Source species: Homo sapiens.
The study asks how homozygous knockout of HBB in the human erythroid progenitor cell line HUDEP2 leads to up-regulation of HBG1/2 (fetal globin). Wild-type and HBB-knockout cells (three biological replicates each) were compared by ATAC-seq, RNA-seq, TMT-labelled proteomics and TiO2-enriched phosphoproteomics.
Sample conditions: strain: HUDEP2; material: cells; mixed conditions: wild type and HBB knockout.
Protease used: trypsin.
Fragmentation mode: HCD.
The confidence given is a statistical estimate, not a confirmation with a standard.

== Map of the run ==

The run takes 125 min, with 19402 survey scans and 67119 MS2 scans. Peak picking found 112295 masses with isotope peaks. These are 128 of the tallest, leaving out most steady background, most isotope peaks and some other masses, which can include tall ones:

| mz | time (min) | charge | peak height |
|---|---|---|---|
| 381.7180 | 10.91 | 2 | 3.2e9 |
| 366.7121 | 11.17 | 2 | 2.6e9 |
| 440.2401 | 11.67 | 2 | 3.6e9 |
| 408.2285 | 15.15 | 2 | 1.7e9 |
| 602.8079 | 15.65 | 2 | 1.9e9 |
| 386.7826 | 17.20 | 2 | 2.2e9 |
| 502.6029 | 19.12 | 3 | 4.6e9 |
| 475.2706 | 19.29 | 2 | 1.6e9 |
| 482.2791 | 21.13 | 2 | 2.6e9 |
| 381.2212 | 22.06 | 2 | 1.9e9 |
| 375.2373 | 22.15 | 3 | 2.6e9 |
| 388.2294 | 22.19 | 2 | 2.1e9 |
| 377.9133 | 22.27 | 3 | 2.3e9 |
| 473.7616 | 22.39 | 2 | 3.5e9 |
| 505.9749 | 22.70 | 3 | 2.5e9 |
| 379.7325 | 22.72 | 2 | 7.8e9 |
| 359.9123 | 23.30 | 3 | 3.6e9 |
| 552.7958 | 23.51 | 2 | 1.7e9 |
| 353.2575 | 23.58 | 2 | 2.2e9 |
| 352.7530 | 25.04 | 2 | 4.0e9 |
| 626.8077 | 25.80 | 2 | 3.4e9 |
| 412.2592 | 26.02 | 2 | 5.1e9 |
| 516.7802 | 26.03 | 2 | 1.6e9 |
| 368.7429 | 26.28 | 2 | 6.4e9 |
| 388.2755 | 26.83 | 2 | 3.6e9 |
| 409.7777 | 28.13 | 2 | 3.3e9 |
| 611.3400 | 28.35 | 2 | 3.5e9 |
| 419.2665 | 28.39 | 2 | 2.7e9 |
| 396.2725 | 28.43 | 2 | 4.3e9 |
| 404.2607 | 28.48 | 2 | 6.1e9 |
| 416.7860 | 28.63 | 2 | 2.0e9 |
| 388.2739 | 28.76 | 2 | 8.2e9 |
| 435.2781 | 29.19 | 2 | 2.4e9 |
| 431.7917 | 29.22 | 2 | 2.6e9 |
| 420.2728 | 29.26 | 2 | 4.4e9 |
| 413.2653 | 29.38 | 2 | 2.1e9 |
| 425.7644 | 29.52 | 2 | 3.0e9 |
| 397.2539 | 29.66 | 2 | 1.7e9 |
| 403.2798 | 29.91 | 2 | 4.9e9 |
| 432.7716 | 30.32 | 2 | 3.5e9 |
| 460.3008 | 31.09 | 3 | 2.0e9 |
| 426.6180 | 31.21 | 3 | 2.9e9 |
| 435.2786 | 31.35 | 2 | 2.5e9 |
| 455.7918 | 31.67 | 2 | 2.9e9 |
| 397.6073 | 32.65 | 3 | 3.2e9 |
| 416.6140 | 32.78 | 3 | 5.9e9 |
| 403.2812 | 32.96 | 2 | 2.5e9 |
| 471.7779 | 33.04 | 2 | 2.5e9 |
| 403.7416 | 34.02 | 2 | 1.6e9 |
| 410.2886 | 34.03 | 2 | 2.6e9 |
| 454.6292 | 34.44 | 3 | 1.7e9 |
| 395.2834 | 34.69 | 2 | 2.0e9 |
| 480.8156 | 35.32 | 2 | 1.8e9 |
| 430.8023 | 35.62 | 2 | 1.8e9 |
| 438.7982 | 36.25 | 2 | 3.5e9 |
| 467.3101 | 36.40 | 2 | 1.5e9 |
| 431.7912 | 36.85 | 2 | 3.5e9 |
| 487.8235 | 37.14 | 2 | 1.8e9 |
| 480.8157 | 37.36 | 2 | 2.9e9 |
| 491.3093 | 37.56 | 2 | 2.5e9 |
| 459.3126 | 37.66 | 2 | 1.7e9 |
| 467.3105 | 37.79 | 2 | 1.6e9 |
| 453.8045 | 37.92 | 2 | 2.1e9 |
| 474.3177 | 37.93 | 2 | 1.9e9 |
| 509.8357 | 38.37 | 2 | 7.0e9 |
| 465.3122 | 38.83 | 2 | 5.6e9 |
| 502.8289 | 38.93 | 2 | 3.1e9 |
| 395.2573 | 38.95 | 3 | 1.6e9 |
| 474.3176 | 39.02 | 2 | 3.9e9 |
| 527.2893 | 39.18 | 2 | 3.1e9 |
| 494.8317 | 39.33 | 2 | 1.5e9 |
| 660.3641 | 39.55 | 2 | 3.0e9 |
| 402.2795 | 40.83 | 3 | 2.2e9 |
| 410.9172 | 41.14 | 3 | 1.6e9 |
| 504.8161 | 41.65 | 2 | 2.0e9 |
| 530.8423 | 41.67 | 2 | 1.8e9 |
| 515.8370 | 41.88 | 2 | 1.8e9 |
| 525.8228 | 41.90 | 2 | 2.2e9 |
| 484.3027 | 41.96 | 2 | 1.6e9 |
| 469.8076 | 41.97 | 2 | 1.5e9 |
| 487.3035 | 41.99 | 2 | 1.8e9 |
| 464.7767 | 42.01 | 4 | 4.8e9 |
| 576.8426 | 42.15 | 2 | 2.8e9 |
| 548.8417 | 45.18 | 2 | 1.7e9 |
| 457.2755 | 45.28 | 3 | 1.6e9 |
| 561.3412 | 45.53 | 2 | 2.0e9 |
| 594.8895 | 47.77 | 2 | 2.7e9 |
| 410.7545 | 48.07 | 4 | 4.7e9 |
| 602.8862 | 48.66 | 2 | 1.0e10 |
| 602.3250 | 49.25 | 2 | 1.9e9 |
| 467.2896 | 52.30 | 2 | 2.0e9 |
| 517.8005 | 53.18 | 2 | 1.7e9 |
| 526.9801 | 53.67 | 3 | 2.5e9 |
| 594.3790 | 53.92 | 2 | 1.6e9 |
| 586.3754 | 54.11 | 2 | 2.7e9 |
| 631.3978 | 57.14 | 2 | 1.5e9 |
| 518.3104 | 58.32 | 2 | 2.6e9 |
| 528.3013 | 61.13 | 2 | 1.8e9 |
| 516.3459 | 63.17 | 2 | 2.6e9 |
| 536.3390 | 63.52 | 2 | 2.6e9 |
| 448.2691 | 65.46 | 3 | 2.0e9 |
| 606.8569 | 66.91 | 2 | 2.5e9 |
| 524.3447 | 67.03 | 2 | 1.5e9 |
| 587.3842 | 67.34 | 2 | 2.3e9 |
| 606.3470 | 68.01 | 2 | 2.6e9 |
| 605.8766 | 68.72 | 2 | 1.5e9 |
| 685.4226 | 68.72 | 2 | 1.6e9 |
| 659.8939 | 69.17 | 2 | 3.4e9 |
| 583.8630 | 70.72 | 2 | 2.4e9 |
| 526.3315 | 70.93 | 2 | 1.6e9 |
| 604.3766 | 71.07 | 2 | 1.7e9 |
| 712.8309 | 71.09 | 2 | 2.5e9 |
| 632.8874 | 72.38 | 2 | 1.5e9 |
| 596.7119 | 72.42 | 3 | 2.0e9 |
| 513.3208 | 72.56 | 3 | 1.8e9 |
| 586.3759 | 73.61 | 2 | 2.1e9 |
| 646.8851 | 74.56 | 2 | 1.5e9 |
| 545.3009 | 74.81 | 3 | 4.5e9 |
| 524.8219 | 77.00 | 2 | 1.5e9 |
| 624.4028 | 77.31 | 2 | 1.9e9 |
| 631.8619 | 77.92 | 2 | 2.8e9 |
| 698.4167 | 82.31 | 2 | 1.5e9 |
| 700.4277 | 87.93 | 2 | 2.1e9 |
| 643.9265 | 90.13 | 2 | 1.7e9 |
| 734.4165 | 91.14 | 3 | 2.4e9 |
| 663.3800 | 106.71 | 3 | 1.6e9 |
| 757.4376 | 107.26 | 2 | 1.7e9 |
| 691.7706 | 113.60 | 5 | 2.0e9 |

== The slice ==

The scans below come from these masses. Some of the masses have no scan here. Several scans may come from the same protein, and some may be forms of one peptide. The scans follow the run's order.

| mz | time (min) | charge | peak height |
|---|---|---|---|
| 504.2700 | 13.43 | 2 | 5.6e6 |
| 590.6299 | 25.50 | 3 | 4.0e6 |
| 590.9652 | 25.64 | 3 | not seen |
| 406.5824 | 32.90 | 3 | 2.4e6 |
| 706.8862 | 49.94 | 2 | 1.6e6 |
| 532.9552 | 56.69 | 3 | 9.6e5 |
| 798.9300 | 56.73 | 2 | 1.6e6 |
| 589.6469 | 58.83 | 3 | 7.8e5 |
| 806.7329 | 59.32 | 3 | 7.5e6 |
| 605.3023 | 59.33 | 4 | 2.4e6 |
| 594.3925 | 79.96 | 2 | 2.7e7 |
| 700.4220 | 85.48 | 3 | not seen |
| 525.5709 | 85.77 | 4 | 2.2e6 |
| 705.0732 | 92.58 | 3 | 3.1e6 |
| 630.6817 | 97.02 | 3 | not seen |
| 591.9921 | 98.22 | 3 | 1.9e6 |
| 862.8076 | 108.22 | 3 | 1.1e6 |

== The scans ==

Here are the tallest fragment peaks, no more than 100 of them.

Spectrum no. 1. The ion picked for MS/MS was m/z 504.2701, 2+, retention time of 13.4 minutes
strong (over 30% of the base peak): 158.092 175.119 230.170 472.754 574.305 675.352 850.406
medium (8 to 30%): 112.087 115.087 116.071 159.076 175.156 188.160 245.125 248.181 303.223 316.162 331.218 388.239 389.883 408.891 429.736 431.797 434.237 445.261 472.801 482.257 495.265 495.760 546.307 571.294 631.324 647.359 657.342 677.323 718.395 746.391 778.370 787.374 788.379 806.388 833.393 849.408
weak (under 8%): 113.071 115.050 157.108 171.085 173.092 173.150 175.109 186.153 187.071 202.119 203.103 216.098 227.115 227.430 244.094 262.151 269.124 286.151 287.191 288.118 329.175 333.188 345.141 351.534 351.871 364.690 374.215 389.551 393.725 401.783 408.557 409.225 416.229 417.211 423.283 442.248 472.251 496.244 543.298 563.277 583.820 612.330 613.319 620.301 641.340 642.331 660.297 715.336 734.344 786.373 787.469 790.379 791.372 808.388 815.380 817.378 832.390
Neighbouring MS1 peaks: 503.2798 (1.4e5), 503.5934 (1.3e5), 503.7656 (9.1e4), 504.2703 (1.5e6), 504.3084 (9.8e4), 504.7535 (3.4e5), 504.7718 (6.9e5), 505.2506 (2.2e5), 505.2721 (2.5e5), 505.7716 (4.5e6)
Identified fragments: R-NH3 immonium 112.087, y1-H2O 157.108, y1-NH3 158.092, y1 175.119, intact tag 230.170, GGE internal 244.094, y2-NH3 245.125, y2 262.151, GET internal 288.118, a1 303.223, y3-NH3 316.162, b1 331.218, y3 333.188, GGET internal 345.141, b2 388.239, y4-H2O 416.229, y4-NH3 417.211, y4 434.237, b3 445.261, prec-H2O++ 495.265, prec-NH3++ 495.760, a4 546.307, y5 563.277, b4 574.305, y6 620.301, a5 647.359, b5-H2O 657.342, y7-NH3 660.297, b5 675.352, y7 677.323, a6 718.395, b6 746.391
Call: (+229.16)-TGGETASR
Estimated confidence: 0.99
Protein: Tetratricopeptide repeat protein 12 (TTC12, Q9H892)

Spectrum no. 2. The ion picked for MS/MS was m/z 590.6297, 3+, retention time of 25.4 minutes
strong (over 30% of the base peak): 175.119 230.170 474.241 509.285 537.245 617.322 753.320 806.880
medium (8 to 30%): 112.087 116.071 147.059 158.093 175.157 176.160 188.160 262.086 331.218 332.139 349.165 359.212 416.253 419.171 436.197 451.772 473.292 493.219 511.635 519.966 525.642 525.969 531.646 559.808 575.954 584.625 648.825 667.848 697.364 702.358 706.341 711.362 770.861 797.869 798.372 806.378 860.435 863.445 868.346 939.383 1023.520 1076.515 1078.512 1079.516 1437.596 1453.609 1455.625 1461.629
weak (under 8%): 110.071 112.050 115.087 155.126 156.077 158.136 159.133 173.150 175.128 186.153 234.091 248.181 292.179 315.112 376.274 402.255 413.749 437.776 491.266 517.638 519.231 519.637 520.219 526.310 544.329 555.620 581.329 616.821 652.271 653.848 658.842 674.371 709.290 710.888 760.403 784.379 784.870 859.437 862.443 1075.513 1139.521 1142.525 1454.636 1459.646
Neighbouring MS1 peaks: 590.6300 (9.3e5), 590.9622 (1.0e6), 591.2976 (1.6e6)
Identified fragments: R-NH3 immonium 112.087, y1-NH3 158.093, y1 175.119, intact tag 230.170, SC[+71.0371]-CO internal 234.091, SC[+71.0371] internal 262.086, a1 331.218, y2-NH3 332.139, y2 349.165, b1 359.212, b3++ 416.253, y3-NH3 419.171, y3 436.197, b4++ 451.772, DK[+229.1629] internal 473.292, b2 474.241, b5++ 509.285, y4-H2O 519.231, y4-NH3 520.219, y4 537.245, DK[+229.1629]A internal 544.329, b6++ 559.808, prec-H2O+++ 584.625, b7++ 617.322, y9++ 648.825, y5 652.271, b8-H2O++ 658.842, b8++ 667.848, b9-H2O++ 702.358, y10++ 706.341, b9++ 711.362, y6 753.320, y7 868.346, y8 939.383
Call: [+229.1629]-EDK[+229.1629]ADTDTSC[+71.0371]R
Estimated confidence: 0.90
Protein: IQ motif and SEC7 domain-containing protein 1 (IQSEC1, Q6DN90)

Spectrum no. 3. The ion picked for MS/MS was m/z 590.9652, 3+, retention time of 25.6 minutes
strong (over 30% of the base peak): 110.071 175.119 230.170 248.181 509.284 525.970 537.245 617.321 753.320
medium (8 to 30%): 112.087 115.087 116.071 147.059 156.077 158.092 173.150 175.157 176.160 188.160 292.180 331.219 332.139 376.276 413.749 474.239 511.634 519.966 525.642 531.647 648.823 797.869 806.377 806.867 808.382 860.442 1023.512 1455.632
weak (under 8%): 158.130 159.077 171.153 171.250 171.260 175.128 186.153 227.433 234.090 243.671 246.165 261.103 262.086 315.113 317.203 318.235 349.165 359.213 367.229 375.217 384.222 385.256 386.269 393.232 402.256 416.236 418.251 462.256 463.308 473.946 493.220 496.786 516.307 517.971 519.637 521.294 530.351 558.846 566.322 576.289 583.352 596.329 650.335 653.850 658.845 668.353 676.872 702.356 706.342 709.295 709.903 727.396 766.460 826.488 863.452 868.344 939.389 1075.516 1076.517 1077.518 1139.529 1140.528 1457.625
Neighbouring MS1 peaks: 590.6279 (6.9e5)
Identified fragments: R-NH3 immonium 112.087, y1-NH3 158.092, y1 175.119, intact tag 230.170, a1 331.219, y2-NH3 332.139, y2 349.165, b1 359.213, b2 474.239, b5++ 509.284, y4 537.245, b7++ 617.321, y9++ 648.823, b8-H2O++ 658.845, b9-H2O++ 702.356, y10++ 706.342, y6 753.320, y7 868.344, y8 939.389
Call: [+229.1629]-EDK[+229.1629]ADTDTSC[+71.0371]R as its M+1 isotope
Estimated confidence: 0.90
Protein: IQ motif and SEC7 domain-containing protein 1 (IQSEC1, Q6DN90)

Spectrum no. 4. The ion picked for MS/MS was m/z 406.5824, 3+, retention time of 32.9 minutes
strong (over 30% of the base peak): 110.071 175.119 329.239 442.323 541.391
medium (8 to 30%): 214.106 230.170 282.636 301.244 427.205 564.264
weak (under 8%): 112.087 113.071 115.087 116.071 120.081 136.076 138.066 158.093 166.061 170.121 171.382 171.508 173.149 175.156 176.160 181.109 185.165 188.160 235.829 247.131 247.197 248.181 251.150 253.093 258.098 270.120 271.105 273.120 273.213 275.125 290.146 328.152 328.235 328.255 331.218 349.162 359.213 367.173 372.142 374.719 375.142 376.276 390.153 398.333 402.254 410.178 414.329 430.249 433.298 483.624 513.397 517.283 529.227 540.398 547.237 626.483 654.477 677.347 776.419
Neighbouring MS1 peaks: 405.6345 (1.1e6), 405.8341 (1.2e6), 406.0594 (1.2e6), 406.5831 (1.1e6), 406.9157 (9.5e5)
Identified fragments: H immonium 110.071, R-NH3 immonium 112.087, y1-NH3 158.093, y1 175.119, y3++ 214.106, intact tag 230.170, HH-CO internal 247.131, IH internal 251.150, HD internal 253.093, y2-NH3 273.120, HH internal 275.125, y4++ 282.636, y2 290.146, a1 301.244, b1 329.239, HHD internal 390.153, y3-NH3 410.178, a2 414.329, y3 427.205, b2 442.323, a3 513.397, b3 541.391, y4-NH3 547.237, y4 564.264, a4 626.483, b4 654.477, y5 677.347, y6 776.419
Call: (+229.16)-VLVIHHDR
Estimated confidence: 0.99
Protein: Tetratricopeptide repeat protein 12 (TTC12, Q9H892)

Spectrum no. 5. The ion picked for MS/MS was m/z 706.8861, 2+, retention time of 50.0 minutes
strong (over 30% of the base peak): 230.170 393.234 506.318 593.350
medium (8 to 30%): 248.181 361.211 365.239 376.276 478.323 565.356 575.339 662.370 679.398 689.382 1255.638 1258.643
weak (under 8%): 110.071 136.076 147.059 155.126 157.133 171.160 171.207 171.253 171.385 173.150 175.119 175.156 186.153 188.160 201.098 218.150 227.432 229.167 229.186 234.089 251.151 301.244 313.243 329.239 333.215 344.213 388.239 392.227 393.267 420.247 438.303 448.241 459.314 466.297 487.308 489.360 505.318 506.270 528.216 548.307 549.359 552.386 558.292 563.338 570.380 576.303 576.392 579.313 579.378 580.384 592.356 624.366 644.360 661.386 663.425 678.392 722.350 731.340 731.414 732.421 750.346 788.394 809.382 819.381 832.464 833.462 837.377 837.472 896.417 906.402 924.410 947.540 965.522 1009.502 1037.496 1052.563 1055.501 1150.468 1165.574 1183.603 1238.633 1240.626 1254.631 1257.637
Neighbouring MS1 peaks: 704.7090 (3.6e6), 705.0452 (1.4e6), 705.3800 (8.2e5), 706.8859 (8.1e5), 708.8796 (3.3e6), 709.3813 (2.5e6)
Identified fragments: intact tag 230.170, a1 333.215, b1 361.211, y1 376.276, a2 420.247, b2 448.241, y2 489.360, a3 548.307, b3-H2O 558.292, b3 576.303, y3 576.392, y4 663.425, a4 722.350, b4 750.346, a5 809.382, b5 837.377, y5 837.472, a6 896.417, b6-H2O 906.402, b6 924.410, y6 965.522, a7 1009.502, b7 1037.496, y7 1052.563
Call: [+229.1629]-MSQC[+71.0371]SSLK[+229.1629]
Estimated confidence: 0.90
Protein: IQ motif and SEC7 domain-containing protein 1 (IQSEC1, Q6DN90)

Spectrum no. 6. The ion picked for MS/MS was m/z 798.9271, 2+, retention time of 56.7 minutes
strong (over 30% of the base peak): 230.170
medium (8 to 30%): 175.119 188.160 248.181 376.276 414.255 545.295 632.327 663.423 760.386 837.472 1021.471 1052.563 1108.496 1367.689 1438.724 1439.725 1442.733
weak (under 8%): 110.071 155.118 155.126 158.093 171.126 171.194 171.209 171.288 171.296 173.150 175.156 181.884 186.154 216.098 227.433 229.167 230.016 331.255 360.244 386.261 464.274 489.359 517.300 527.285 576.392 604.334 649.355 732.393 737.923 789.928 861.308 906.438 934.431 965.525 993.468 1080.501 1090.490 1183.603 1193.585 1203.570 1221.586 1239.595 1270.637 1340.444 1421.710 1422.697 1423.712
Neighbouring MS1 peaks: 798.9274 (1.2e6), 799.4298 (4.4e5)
Compared with scan 5, the neutral mass is about 184.08 Da heavier. Recurring here: that scan's y1, y2, y3, y4, y5, y6 and y7. Shifted by that mass: scan 5's b1 to 545.295 (b3 here), b2 to 632.327 (b4 here), b3 to 760.386 (b5 here), b4 to 934.431 (b6 here), b5 to 1021.471 (b7 here).
Identified fragments: intact tag 230.170, y1 376.276, a2 386.261, b2 414.255, y2 489.359, a3 517.300, b3-H2O 527.285, b3 545.295, y3 576.392, a4 604.334, b4 632.327, y4 663.423, a5 732.393, b5 760.386, prec-H2O++ 789.928, y5 837.472, a6 906.438, b6 934.431, y6 965.525, a7 993.468, b7 1021.471, y7 1052.563, a8 1080.501, b8-H2O 1090.490, b8 1108.496, y8 1183.603, a9 1193.585, b9-H2O 1203.570, b9 1221.586, y9 1270.637
Call: [+229.1629]-PSMSQC[+71.0371]SSLK[+229.1629]
Estimated confidence: 0.90
Protein: IQ motif and SEC7 domain-containing protein 1 (IQSEC1, Q6DN90)

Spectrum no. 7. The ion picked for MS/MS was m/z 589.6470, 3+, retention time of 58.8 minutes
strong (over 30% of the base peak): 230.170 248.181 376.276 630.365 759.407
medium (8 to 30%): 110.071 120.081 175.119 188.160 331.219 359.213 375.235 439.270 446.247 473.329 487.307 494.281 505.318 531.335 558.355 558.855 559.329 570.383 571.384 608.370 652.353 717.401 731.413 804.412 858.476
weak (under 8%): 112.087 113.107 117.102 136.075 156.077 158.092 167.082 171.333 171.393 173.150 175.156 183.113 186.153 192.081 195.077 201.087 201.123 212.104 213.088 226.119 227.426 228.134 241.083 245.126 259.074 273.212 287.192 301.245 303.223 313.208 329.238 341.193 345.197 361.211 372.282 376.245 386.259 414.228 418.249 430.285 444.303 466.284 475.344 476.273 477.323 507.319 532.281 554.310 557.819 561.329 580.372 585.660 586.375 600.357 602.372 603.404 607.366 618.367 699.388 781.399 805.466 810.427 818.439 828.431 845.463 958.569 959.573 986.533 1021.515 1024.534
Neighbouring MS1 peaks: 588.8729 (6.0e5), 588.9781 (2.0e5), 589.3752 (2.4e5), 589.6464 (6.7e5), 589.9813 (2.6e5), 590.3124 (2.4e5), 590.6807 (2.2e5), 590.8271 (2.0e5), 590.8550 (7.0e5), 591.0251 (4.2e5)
Identified fragments: intact tag 230.170, a1 331.219, b1 359.213, y1 376.276, a2 418.249, b2 446.247, y2-H2O 487.307, y2 505.318, a3 531.335, b3 559.329, a4 602.372, b4 630.365, y3 652.353, y4-CH4SO 717.401, a5 731.413, b5 759.407, y4 781.399, b6 858.476, b7 986.533
Call: (+229.16)-ESIAEVQEM(+15.99)EK(+229.16)
Estimated confidence: 0.99
Protein: IQ motif and SEC7 domain-containing protein 1 (IQSEC1, Q6DN90) (or a close relative)

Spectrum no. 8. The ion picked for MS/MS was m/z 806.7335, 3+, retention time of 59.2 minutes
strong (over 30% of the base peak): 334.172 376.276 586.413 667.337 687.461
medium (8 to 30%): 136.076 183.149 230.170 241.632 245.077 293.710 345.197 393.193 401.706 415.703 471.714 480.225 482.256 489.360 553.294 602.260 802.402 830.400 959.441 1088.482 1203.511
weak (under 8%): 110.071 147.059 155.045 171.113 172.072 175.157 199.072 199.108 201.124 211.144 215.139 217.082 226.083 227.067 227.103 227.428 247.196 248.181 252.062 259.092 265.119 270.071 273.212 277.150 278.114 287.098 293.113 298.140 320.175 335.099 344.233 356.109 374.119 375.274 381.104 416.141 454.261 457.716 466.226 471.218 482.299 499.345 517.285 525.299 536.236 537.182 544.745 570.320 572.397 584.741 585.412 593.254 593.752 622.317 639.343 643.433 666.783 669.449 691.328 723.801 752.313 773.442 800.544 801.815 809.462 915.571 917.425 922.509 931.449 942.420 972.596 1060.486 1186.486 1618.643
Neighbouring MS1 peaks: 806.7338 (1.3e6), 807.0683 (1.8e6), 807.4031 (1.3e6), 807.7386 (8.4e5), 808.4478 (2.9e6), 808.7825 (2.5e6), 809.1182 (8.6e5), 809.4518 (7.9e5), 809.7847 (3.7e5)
Identified fragments: H immonium 110.071, Y immonium 136.076, TP-CO internal 171.113, NG internal 172.072, PI-CO internal 183.149, TP internal 199.108, PI internal 211.144, IT internal 215.139, ED-CO internal 217.082, ED-H2O internal 227.067, intact tag 230.170, b2++ 241.632, ED internal 245.077, EE internal 259.092, YE-CO internal 265.119, b3++ 277.150, NY internal 278.114, NGD internal 287.098, YE internal 293.113, y3++ 293.710, b4++ 334.172, y4++ 344.233, b1 345.197, EED-H2O internal 356.109, EED internal 374.119, y1 376.276, b5++ 415.703, DENG internal 416.141, a2 454.261, b6-H2O++ 471.218, b6-NH3++ 471.714, b6++ 480.225, b2 482.256, y2 489.360, a3 525.299, b7-NH3++ 536.236, YEED internal 537.182, b7++ 544.745, b3 553.294, y3 586.413, b8-H2O++ 593.254, b8-NH3++ 593.752, b8++ 602.260, a4 639.343, b9++ 666.783, b4 667.337, y4-H2O 669.449, y4 687.461, b10++ 723.801, b11++ 752.313, y5 800.544, a5 802.402, b5 830.400, y6 915.571, a6 931.449, b6-NH3 942.420, b6 959.441, y7 972.596, a7 1060.486, b7 1088.482, b8-NH3 1186.486, b8 1203.511, b12 1618.643
Call: (+229.16)-DHANYEEDENGDITPIK(+229.16)
Estimated confidence: 0.99
Protein: M-phase phosphoprotein 6 (MPHOSPH6, Q99547)

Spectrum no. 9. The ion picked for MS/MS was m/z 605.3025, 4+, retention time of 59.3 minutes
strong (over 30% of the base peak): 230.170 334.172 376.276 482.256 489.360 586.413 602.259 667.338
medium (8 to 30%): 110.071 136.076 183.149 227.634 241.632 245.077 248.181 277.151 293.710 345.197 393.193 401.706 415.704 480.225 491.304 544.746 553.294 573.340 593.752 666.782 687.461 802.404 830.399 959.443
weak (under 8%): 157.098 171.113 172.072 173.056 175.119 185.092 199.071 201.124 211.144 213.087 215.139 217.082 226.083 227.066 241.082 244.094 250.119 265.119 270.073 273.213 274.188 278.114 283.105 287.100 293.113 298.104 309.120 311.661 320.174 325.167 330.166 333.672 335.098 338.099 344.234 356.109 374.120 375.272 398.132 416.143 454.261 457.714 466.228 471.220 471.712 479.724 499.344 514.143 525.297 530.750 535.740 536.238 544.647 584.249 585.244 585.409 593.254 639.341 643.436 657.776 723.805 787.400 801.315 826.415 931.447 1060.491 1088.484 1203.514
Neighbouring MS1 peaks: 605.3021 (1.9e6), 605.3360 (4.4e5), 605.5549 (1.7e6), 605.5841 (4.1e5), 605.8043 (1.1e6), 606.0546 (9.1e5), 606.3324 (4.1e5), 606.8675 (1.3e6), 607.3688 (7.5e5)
Same neutral mass as scan 8, at another charge and at about the same time. Shared peaks include scan 8's b9++, b10++, y1, y2, y3, y3++, y4 and y4++.
Identified fragments: H immonium 110.071, Y immonium 136.076, NG internal 172.072, GD internal 173.056, PI-CO internal 183.149, PI internal 211.144, IT internal 215.139, ED-CO internal 217.082, EN-H2O internal 226.083, ED-H2O internal 227.066, intact tag 230.170, b2++ 241.632, EN internal 244.094, ED internal 245.077, NY-CO internal 250.119, YE-CO internal 265.119, b3++ 277.151, NY internal 278.114, NGD internal 287.100, YE internal 293.113, y3++ 293.710, b4-H2O++ 325.167, DIT internal 330.166, b4++ 334.172, y4++ 344.234, b1 345.197, EED-H2O internal 356.109, EED internal 374.120, y1 376.276, b5++ 415.704, DENG internal 416.143, a2 454.261, b6-H2O++ 471.220, b6-NH3++ 471.712, b6++ 480.225, b2 482.256, y2 489.360, a3 525.297, b7-H2O++ 535.740, b7-NH3++ 536.238, b7++ 544.746, b3 553.294, y3 586.413, b8-H2O++ 593.254, b8-NH3++ 593.752, b8++ 602.259, a4 639.341, b9-H2O++ 657.776, b9++ 666.782, b4 667.338, y4 687.461, b10++ 723.805, b12-NH3++ 801.315, a5 802.404, b5 830.399, a6 931.447, b6 959.443, a7 1060.491, b7 1088.484, b8 1203.514
Call: (+229.16)-DHANYEEDENGDITPIK(+229.16)
Estimated confidence: 0.99
Protein: M-phase phosphoprotein 6 (MPHOSPH6, Q99547)

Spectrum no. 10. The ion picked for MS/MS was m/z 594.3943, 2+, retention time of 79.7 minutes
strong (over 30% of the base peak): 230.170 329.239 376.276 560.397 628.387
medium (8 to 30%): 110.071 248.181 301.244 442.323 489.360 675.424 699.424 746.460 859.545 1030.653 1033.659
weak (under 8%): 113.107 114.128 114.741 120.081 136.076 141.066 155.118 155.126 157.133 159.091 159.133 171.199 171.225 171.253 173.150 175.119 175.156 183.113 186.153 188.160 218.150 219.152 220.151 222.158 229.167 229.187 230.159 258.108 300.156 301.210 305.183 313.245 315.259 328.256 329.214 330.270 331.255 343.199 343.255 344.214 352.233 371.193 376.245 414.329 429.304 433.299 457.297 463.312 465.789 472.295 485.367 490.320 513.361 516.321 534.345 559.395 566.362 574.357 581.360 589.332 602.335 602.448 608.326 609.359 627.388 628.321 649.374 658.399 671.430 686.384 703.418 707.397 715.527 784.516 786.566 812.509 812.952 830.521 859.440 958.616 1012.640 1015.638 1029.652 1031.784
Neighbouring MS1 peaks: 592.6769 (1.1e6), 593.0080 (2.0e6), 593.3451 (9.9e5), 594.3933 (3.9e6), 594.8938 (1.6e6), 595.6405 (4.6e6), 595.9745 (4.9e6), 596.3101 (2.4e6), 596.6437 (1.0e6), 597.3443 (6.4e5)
Identified fragments: intact tag 230.170, ADA internal 258.108, LAD internal 300.156, a1 301.244, y4-H2O++ 329.214, b1 329.239, LADA internal 371.193, y1 376.276, a2 414.329, b2 442.323, a3 485.367, y2 489.360, b3 513.361, y3 560.397, b4 628.387, y4-NH3 658.399, a5 671.430, y4 675.424, b5 699.424, y5 746.460, a6 784.516, b6 812.509, y6 859.545
Call: (+229.16)-VLADALK(+229.16)
Estimated confidence: 0.99
Protein: Tetratricopeptide repeat protein 12 (TTC12, Q9H892) (or a close relative)

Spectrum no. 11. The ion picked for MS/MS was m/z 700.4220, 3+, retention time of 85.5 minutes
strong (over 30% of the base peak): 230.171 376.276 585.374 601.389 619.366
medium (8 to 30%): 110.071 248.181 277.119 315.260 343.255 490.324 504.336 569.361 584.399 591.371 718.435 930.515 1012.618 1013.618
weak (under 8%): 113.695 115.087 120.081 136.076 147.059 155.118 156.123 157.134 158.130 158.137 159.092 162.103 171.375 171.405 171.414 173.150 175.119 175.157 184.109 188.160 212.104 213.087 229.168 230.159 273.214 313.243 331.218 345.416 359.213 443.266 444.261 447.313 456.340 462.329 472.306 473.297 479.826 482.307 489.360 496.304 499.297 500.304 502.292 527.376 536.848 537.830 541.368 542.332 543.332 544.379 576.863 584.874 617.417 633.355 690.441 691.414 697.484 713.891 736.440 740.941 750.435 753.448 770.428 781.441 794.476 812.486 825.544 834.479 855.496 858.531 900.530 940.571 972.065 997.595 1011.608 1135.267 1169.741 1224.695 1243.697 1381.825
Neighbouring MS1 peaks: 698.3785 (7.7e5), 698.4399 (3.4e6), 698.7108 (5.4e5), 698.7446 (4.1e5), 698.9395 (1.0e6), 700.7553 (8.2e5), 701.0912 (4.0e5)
Identified fragments: F immonium 120.081, PN-CO internal 184.109, PN internal 212.104, PD internal 213.087, intact tag 230.171, FE internal 277.119, a1 315.260, b1 343.255, y1 376.276, a2 462.329, NK(+229.16) internal 472.306, y4++ 479.826, b2 490.324, y2 504.336, y5++ 536.848, PNK(+229.16) internal 569.361, y6-NH3++ 576.863, y6++ 585.374, a3 591.371, y3 601.389, b3 619.366, a4 690.441, y8++ 691.414, b4 718.435, PDPNK(+229.16) internal 781.441, PNK(+229.16)PQ internal 794.476, b6 930.515, y6 1169.741, y8 1381.825
Call: (+229.16)-LFEVPDPNK(+229.16)PQK(+229.16)
Estimated confidence: 0.99
Protein: IQ motif and SEC7 domain-containing protein 1 (IQSEC1, Q6DN90)

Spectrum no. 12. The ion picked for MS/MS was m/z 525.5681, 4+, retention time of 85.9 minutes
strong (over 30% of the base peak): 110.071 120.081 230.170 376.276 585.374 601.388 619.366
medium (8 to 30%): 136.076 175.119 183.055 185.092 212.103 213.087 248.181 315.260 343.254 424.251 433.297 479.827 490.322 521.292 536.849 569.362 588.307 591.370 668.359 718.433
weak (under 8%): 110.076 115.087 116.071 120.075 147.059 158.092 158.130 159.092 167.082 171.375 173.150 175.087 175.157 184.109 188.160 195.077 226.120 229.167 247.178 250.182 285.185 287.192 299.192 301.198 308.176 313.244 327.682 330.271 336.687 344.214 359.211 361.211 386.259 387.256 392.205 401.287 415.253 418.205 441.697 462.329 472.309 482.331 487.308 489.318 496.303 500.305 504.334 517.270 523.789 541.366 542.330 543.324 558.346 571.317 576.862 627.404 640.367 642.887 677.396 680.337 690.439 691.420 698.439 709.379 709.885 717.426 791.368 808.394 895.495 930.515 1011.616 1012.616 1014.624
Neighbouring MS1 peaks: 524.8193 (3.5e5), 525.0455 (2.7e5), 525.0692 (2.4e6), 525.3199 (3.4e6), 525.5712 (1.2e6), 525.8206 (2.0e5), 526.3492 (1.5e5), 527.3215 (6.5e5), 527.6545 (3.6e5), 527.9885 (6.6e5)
Same neutral mass as scan 11, at another charge and at about the same time. Shared peaks include that scan's b6, y1, y2, y3, y4++, y5++, y6++ and y8++.
Identified fragments: F immonium 120.081, PN-CO internal 184.109, PD-CO internal 185.092, PN internal 212.103, PD internal 213.087, PQ internal 226.120, intact tag 230.170, y3++ 301.198, a1 315.260, b1 343.254, y1 376.276, a2 462.329, b2-H2O 472.309, y4++ 479.827, y2-NH3 487.308, b2 490.322, y2 504.334, y5++ 536.849, PNK(+229.16) internal 569.362, y6-NH3++ 576.862, y6++ 585.374, a3 591.370, y3 601.388, b3 619.366, y7++ 642.887, a4 690.439, y8++ 691.420, b4 718.433, b6 930.515
Call: (+229.16)-LFEVPDPNK(+229.16)PQK(+229.16)
Estimated confidence: 0.99
Protein: IQ motif and SEC7 domain-containing protein 1 (IQSEC1, Q6DN90)

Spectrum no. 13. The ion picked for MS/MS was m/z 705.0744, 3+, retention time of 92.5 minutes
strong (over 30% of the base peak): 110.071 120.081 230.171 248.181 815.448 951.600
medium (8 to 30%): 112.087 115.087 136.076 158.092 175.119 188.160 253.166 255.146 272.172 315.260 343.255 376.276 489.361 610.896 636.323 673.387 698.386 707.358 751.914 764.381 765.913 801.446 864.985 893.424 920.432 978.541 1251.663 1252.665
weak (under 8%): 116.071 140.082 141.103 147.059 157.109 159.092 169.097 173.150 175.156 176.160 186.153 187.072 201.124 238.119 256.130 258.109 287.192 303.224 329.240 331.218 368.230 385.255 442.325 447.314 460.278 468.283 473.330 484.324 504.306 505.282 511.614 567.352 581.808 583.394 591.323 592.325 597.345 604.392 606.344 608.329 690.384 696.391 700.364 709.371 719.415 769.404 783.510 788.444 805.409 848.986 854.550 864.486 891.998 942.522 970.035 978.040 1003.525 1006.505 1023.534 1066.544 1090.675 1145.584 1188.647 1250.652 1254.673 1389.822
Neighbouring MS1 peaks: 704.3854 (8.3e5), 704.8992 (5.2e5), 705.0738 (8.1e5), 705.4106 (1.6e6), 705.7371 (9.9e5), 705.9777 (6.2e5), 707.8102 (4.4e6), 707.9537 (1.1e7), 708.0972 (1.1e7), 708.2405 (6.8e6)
Identified fragments: R-NH3 immonium 112.087, y1-H2O 157.109, y1-NH3 158.092, y1 175.119, intact tag 230.171, PAS-H2O internal 238.119, y2-NH3 255.146, PAS internal 256.130, AGE internal 258.109, y2 272.172, a1 303.224, b1 331.218, y3-NH3 368.230, y3 385.255, PASLV internal 468.283, y4 484.324, b3 505.282, PASLVV internal 567.352, b9++ 581.808, y5 583.394, a4 608.329, y11++ 610.896, b4 636.323, b12-H2O++ 700.364, b5 707.358, b12++ 709.371, b6 764.381, b13++ 765.913, y7 783.510, b14++ 815.448, y8 854.550, b15++ 864.985, y17++ 891.998, b7 893.424, y9 951.600, b8 1006.505, y10-NH3 1090.675, b9-NH3 1145.584, y13-NH3 1389.822
Call: (+229.16)-TSSMAGELRPASLVVLPR
Estimated confidence: 0.99
Protein: D-glutamate cyclase, mitochondrial (DGLUCY, Q7Z3D6)

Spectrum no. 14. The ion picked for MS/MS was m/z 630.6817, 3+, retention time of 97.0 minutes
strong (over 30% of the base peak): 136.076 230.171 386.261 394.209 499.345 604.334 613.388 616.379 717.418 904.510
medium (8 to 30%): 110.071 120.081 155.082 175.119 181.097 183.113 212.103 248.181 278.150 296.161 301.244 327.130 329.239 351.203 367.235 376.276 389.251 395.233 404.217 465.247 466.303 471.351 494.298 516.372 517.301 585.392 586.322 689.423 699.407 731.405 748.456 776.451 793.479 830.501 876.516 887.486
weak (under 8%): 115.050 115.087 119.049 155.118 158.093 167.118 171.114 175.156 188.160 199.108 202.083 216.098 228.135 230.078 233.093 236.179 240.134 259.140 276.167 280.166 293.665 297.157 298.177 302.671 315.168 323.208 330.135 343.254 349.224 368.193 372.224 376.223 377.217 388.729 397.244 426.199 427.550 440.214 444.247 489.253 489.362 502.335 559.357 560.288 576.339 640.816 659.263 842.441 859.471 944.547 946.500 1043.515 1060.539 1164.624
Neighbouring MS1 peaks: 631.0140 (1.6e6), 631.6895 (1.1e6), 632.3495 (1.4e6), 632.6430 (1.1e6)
Identified fragments: y1-NH3 158.093, y1 175.119, GGI internal 228.135, DGG internal 230.078, intact tag 230.171, y2-NH3 259.140, y2 276.167, LNS-H2O internal 297.157, LNS internal 315.168, y3-NH3 372.224, a1 376.223, y3 389.251, b1 404.217, y4 502.335, b2 517.301, y5 559.357, a3 576.339, b3-H2O 586.322, b3 604.334, y6 616.379, a4 689.423, b4-H2O 699.407, b4 717.418, y7 731.405, b5 830.501, y8-NH3 842.441, y8 859.471, b6 944.547, y9 946.500, y10-NH3 1043.515, y10 1060.539
Call: [+229.1629]-C[+71.0371]LSLLNSQDGGILTR
Estimated confidence: 0.90
Protein: Tetratricopeptide repeat protein 12 (TTC12, Q9H892)

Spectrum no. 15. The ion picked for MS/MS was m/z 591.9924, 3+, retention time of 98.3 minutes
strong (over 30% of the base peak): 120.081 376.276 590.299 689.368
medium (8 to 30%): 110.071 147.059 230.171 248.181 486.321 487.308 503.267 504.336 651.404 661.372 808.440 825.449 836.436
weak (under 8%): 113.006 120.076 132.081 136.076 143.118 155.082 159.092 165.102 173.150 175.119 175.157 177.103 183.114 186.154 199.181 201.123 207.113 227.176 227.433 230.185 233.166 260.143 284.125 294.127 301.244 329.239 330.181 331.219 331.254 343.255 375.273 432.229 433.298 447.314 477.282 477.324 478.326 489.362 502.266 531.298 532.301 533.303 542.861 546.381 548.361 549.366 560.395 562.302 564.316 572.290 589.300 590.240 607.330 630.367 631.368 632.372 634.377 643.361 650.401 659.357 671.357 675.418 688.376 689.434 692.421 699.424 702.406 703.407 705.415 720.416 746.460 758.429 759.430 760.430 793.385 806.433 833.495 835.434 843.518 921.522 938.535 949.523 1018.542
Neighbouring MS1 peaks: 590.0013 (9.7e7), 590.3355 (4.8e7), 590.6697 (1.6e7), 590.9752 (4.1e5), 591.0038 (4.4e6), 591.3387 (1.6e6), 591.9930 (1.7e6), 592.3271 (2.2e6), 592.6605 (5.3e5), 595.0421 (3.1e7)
Identified fragments: F immonium 120.081, intact tag 230.171, b1 331.219, y1 376.276, y2-H2O 486.321, y2-NH3 487.308, b3 503.267, y2 504.336, a4 562.302, b4-H2O 572.290, b4 590.299, y3-NH3 634.377, y3 651.404, a5 661.372, b5-H2O 671.357, b5 689.368, a6 808.440, y4 825.449, b6 836.436, a7 921.522, y5 938.535, b7 949.523
Call: [+229.1629]-TGDSVFLC[+71.0371]FQK[+229.1629]
Estimated confidence: 0.90
Protein: Ras-related protein Rab-28 (RAB28, P51157)

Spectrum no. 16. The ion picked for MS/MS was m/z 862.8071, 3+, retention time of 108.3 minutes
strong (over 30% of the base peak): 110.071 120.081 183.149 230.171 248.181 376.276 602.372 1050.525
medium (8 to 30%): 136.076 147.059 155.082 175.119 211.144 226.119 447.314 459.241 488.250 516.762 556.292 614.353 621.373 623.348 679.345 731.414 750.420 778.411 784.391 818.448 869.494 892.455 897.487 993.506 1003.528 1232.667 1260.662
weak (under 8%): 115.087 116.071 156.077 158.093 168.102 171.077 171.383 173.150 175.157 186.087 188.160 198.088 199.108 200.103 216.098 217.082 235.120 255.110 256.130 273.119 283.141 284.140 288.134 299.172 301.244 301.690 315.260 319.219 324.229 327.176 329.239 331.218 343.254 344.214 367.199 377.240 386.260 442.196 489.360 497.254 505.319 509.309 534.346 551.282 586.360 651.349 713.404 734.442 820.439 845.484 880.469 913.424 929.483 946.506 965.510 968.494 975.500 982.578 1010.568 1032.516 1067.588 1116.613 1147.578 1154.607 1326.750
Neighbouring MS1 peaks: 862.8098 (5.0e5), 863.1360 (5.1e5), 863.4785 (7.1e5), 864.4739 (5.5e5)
Identified fragments: F immonium 120.081, intact tag 230.171, NTG-H2O internal 255.110, TGP internal 256.130, NTG internal 273.119, LGQ internal 299.172, y3++ 301.690, LPL internal 324.229, y1 376.276, b1 377.240, QSEP internal 442.196, y2 505.319, PLLGQ internal 509.309, b2 551.282, y3 602.372, a3 651.349, b3 679.345, y4-H2O 713.404, y4 731.414, a4 750.420, b4 778.411, y5 818.448, b5 892.455, y6-NH3 929.483, y6 946.506, a6 965.510, b6-H2O 975.500, b6 993.506, y7 1003.528, b7-H2O 1032.516, b7 1050.525, y8 1116.613, b8 1147.578, a9 1232.667, b9 1260.662, y10 1326.750
Call: [+229.1629]-FC[+71.0371]QVNTGPLPLLGQSEPEK[+229.1629]
Estimated confidence: 0.90
Protein: D-glutamate cyclase, mitochondrial (DGLUCY, Q7Z3D6)

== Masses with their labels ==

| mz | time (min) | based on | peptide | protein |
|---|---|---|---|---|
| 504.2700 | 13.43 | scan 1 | (+229.16)-TGGETASR | TTC12 |
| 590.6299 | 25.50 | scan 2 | [+229.1629]-EDK[+229.1629]ADTDTSC[+71.0371]R | IQSEC1 |
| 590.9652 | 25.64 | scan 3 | [+229.1629]-EDK[+229.1629]ADTDTSC[+71.0371]R as its M+1 isotope | IQSEC1 |
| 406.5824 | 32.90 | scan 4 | (+229.16)-VLVIHHDR | TTC12 |
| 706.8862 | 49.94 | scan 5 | [+229.1629]-MSQC[+71.0371]SSLK[+229.1629] | IQSEC1 |
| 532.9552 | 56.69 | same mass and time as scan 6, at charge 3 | [+229.1629]-PSMSQC[+71.0371]SSLK[+229.1629] | IQSEC1 |
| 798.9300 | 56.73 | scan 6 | [+229.1629]-PSMSQC[+71.0371]SSLK[+229.1629] | IQSEC1 |
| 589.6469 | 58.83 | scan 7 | (+229.16)-ESIAEVQEM(+15.99)EK(+229.16) | IQSEC1 (or a close relative) |
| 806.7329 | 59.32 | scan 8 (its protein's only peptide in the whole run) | (+229.16)-DHANYEEDENGDITPIK(+229.16) | MPHOSPH6 (rests on one peptide) |
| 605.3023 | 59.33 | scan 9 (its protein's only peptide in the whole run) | (+229.16)-DHANYEEDENGDITPIK(+229.16) | MPHOSPH6 (rests on one peptide) |
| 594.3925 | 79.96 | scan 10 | (+229.16)-VLADALK(+229.16) | TTC12 (or a close relative) |
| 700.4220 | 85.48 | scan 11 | (+229.16)-LFEVPDPNK(+229.16)PQK(+229.16) | IQSEC1 |
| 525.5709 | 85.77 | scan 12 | (+229.16)-LFEVPDPNK(+229.16)PQK(+229.16) | IQSEC1 |
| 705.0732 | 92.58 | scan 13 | (+229.16)-TSSMAGELRPASLVVLPR | DGLUCY |
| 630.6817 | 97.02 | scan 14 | [+229.1629]-C[+71.0371]LSLLNSQDGGILTR | TTC12 |
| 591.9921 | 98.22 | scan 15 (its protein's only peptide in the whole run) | [+229.1629]-TGDSVFLC[+71.0371]FQK[+229.1629] | RAB28 (rests on one peptide) |
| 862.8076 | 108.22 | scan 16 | [+229.1629]-FC[+71.0371]QVNTGPLPLLGQSEPEK[+229.1629] | DGLUCY |

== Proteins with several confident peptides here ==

- Scans 1, 4, 10 and 14: 4 peptides of Tetratricopeptide repeat protein 12 (TTC12, Q9H892). These scans cover residues 104-110, 334-341, 525-539 and 573-580 of its 705 residues. 1 of the peptides could also come from a close relative.
- Scans 2, 3, 5, 6, 7, 11 and 12: 5 peptides of IQ motif and SEC7 domain-containing protein 1 (IQSEC1, Q6DN90). These scans cover residues 350-360, 759-770, 859-869 and 885-894 of its 963 residues. 1 of the peptides could also come from a close relative.
- Scans 13 and 16: 2 peptides of D-glutamate cyclase, mitochondrial (DGLUCY, Q7Z3D6). These scans cover residues 29-46 and 55-73 of its 616 residues.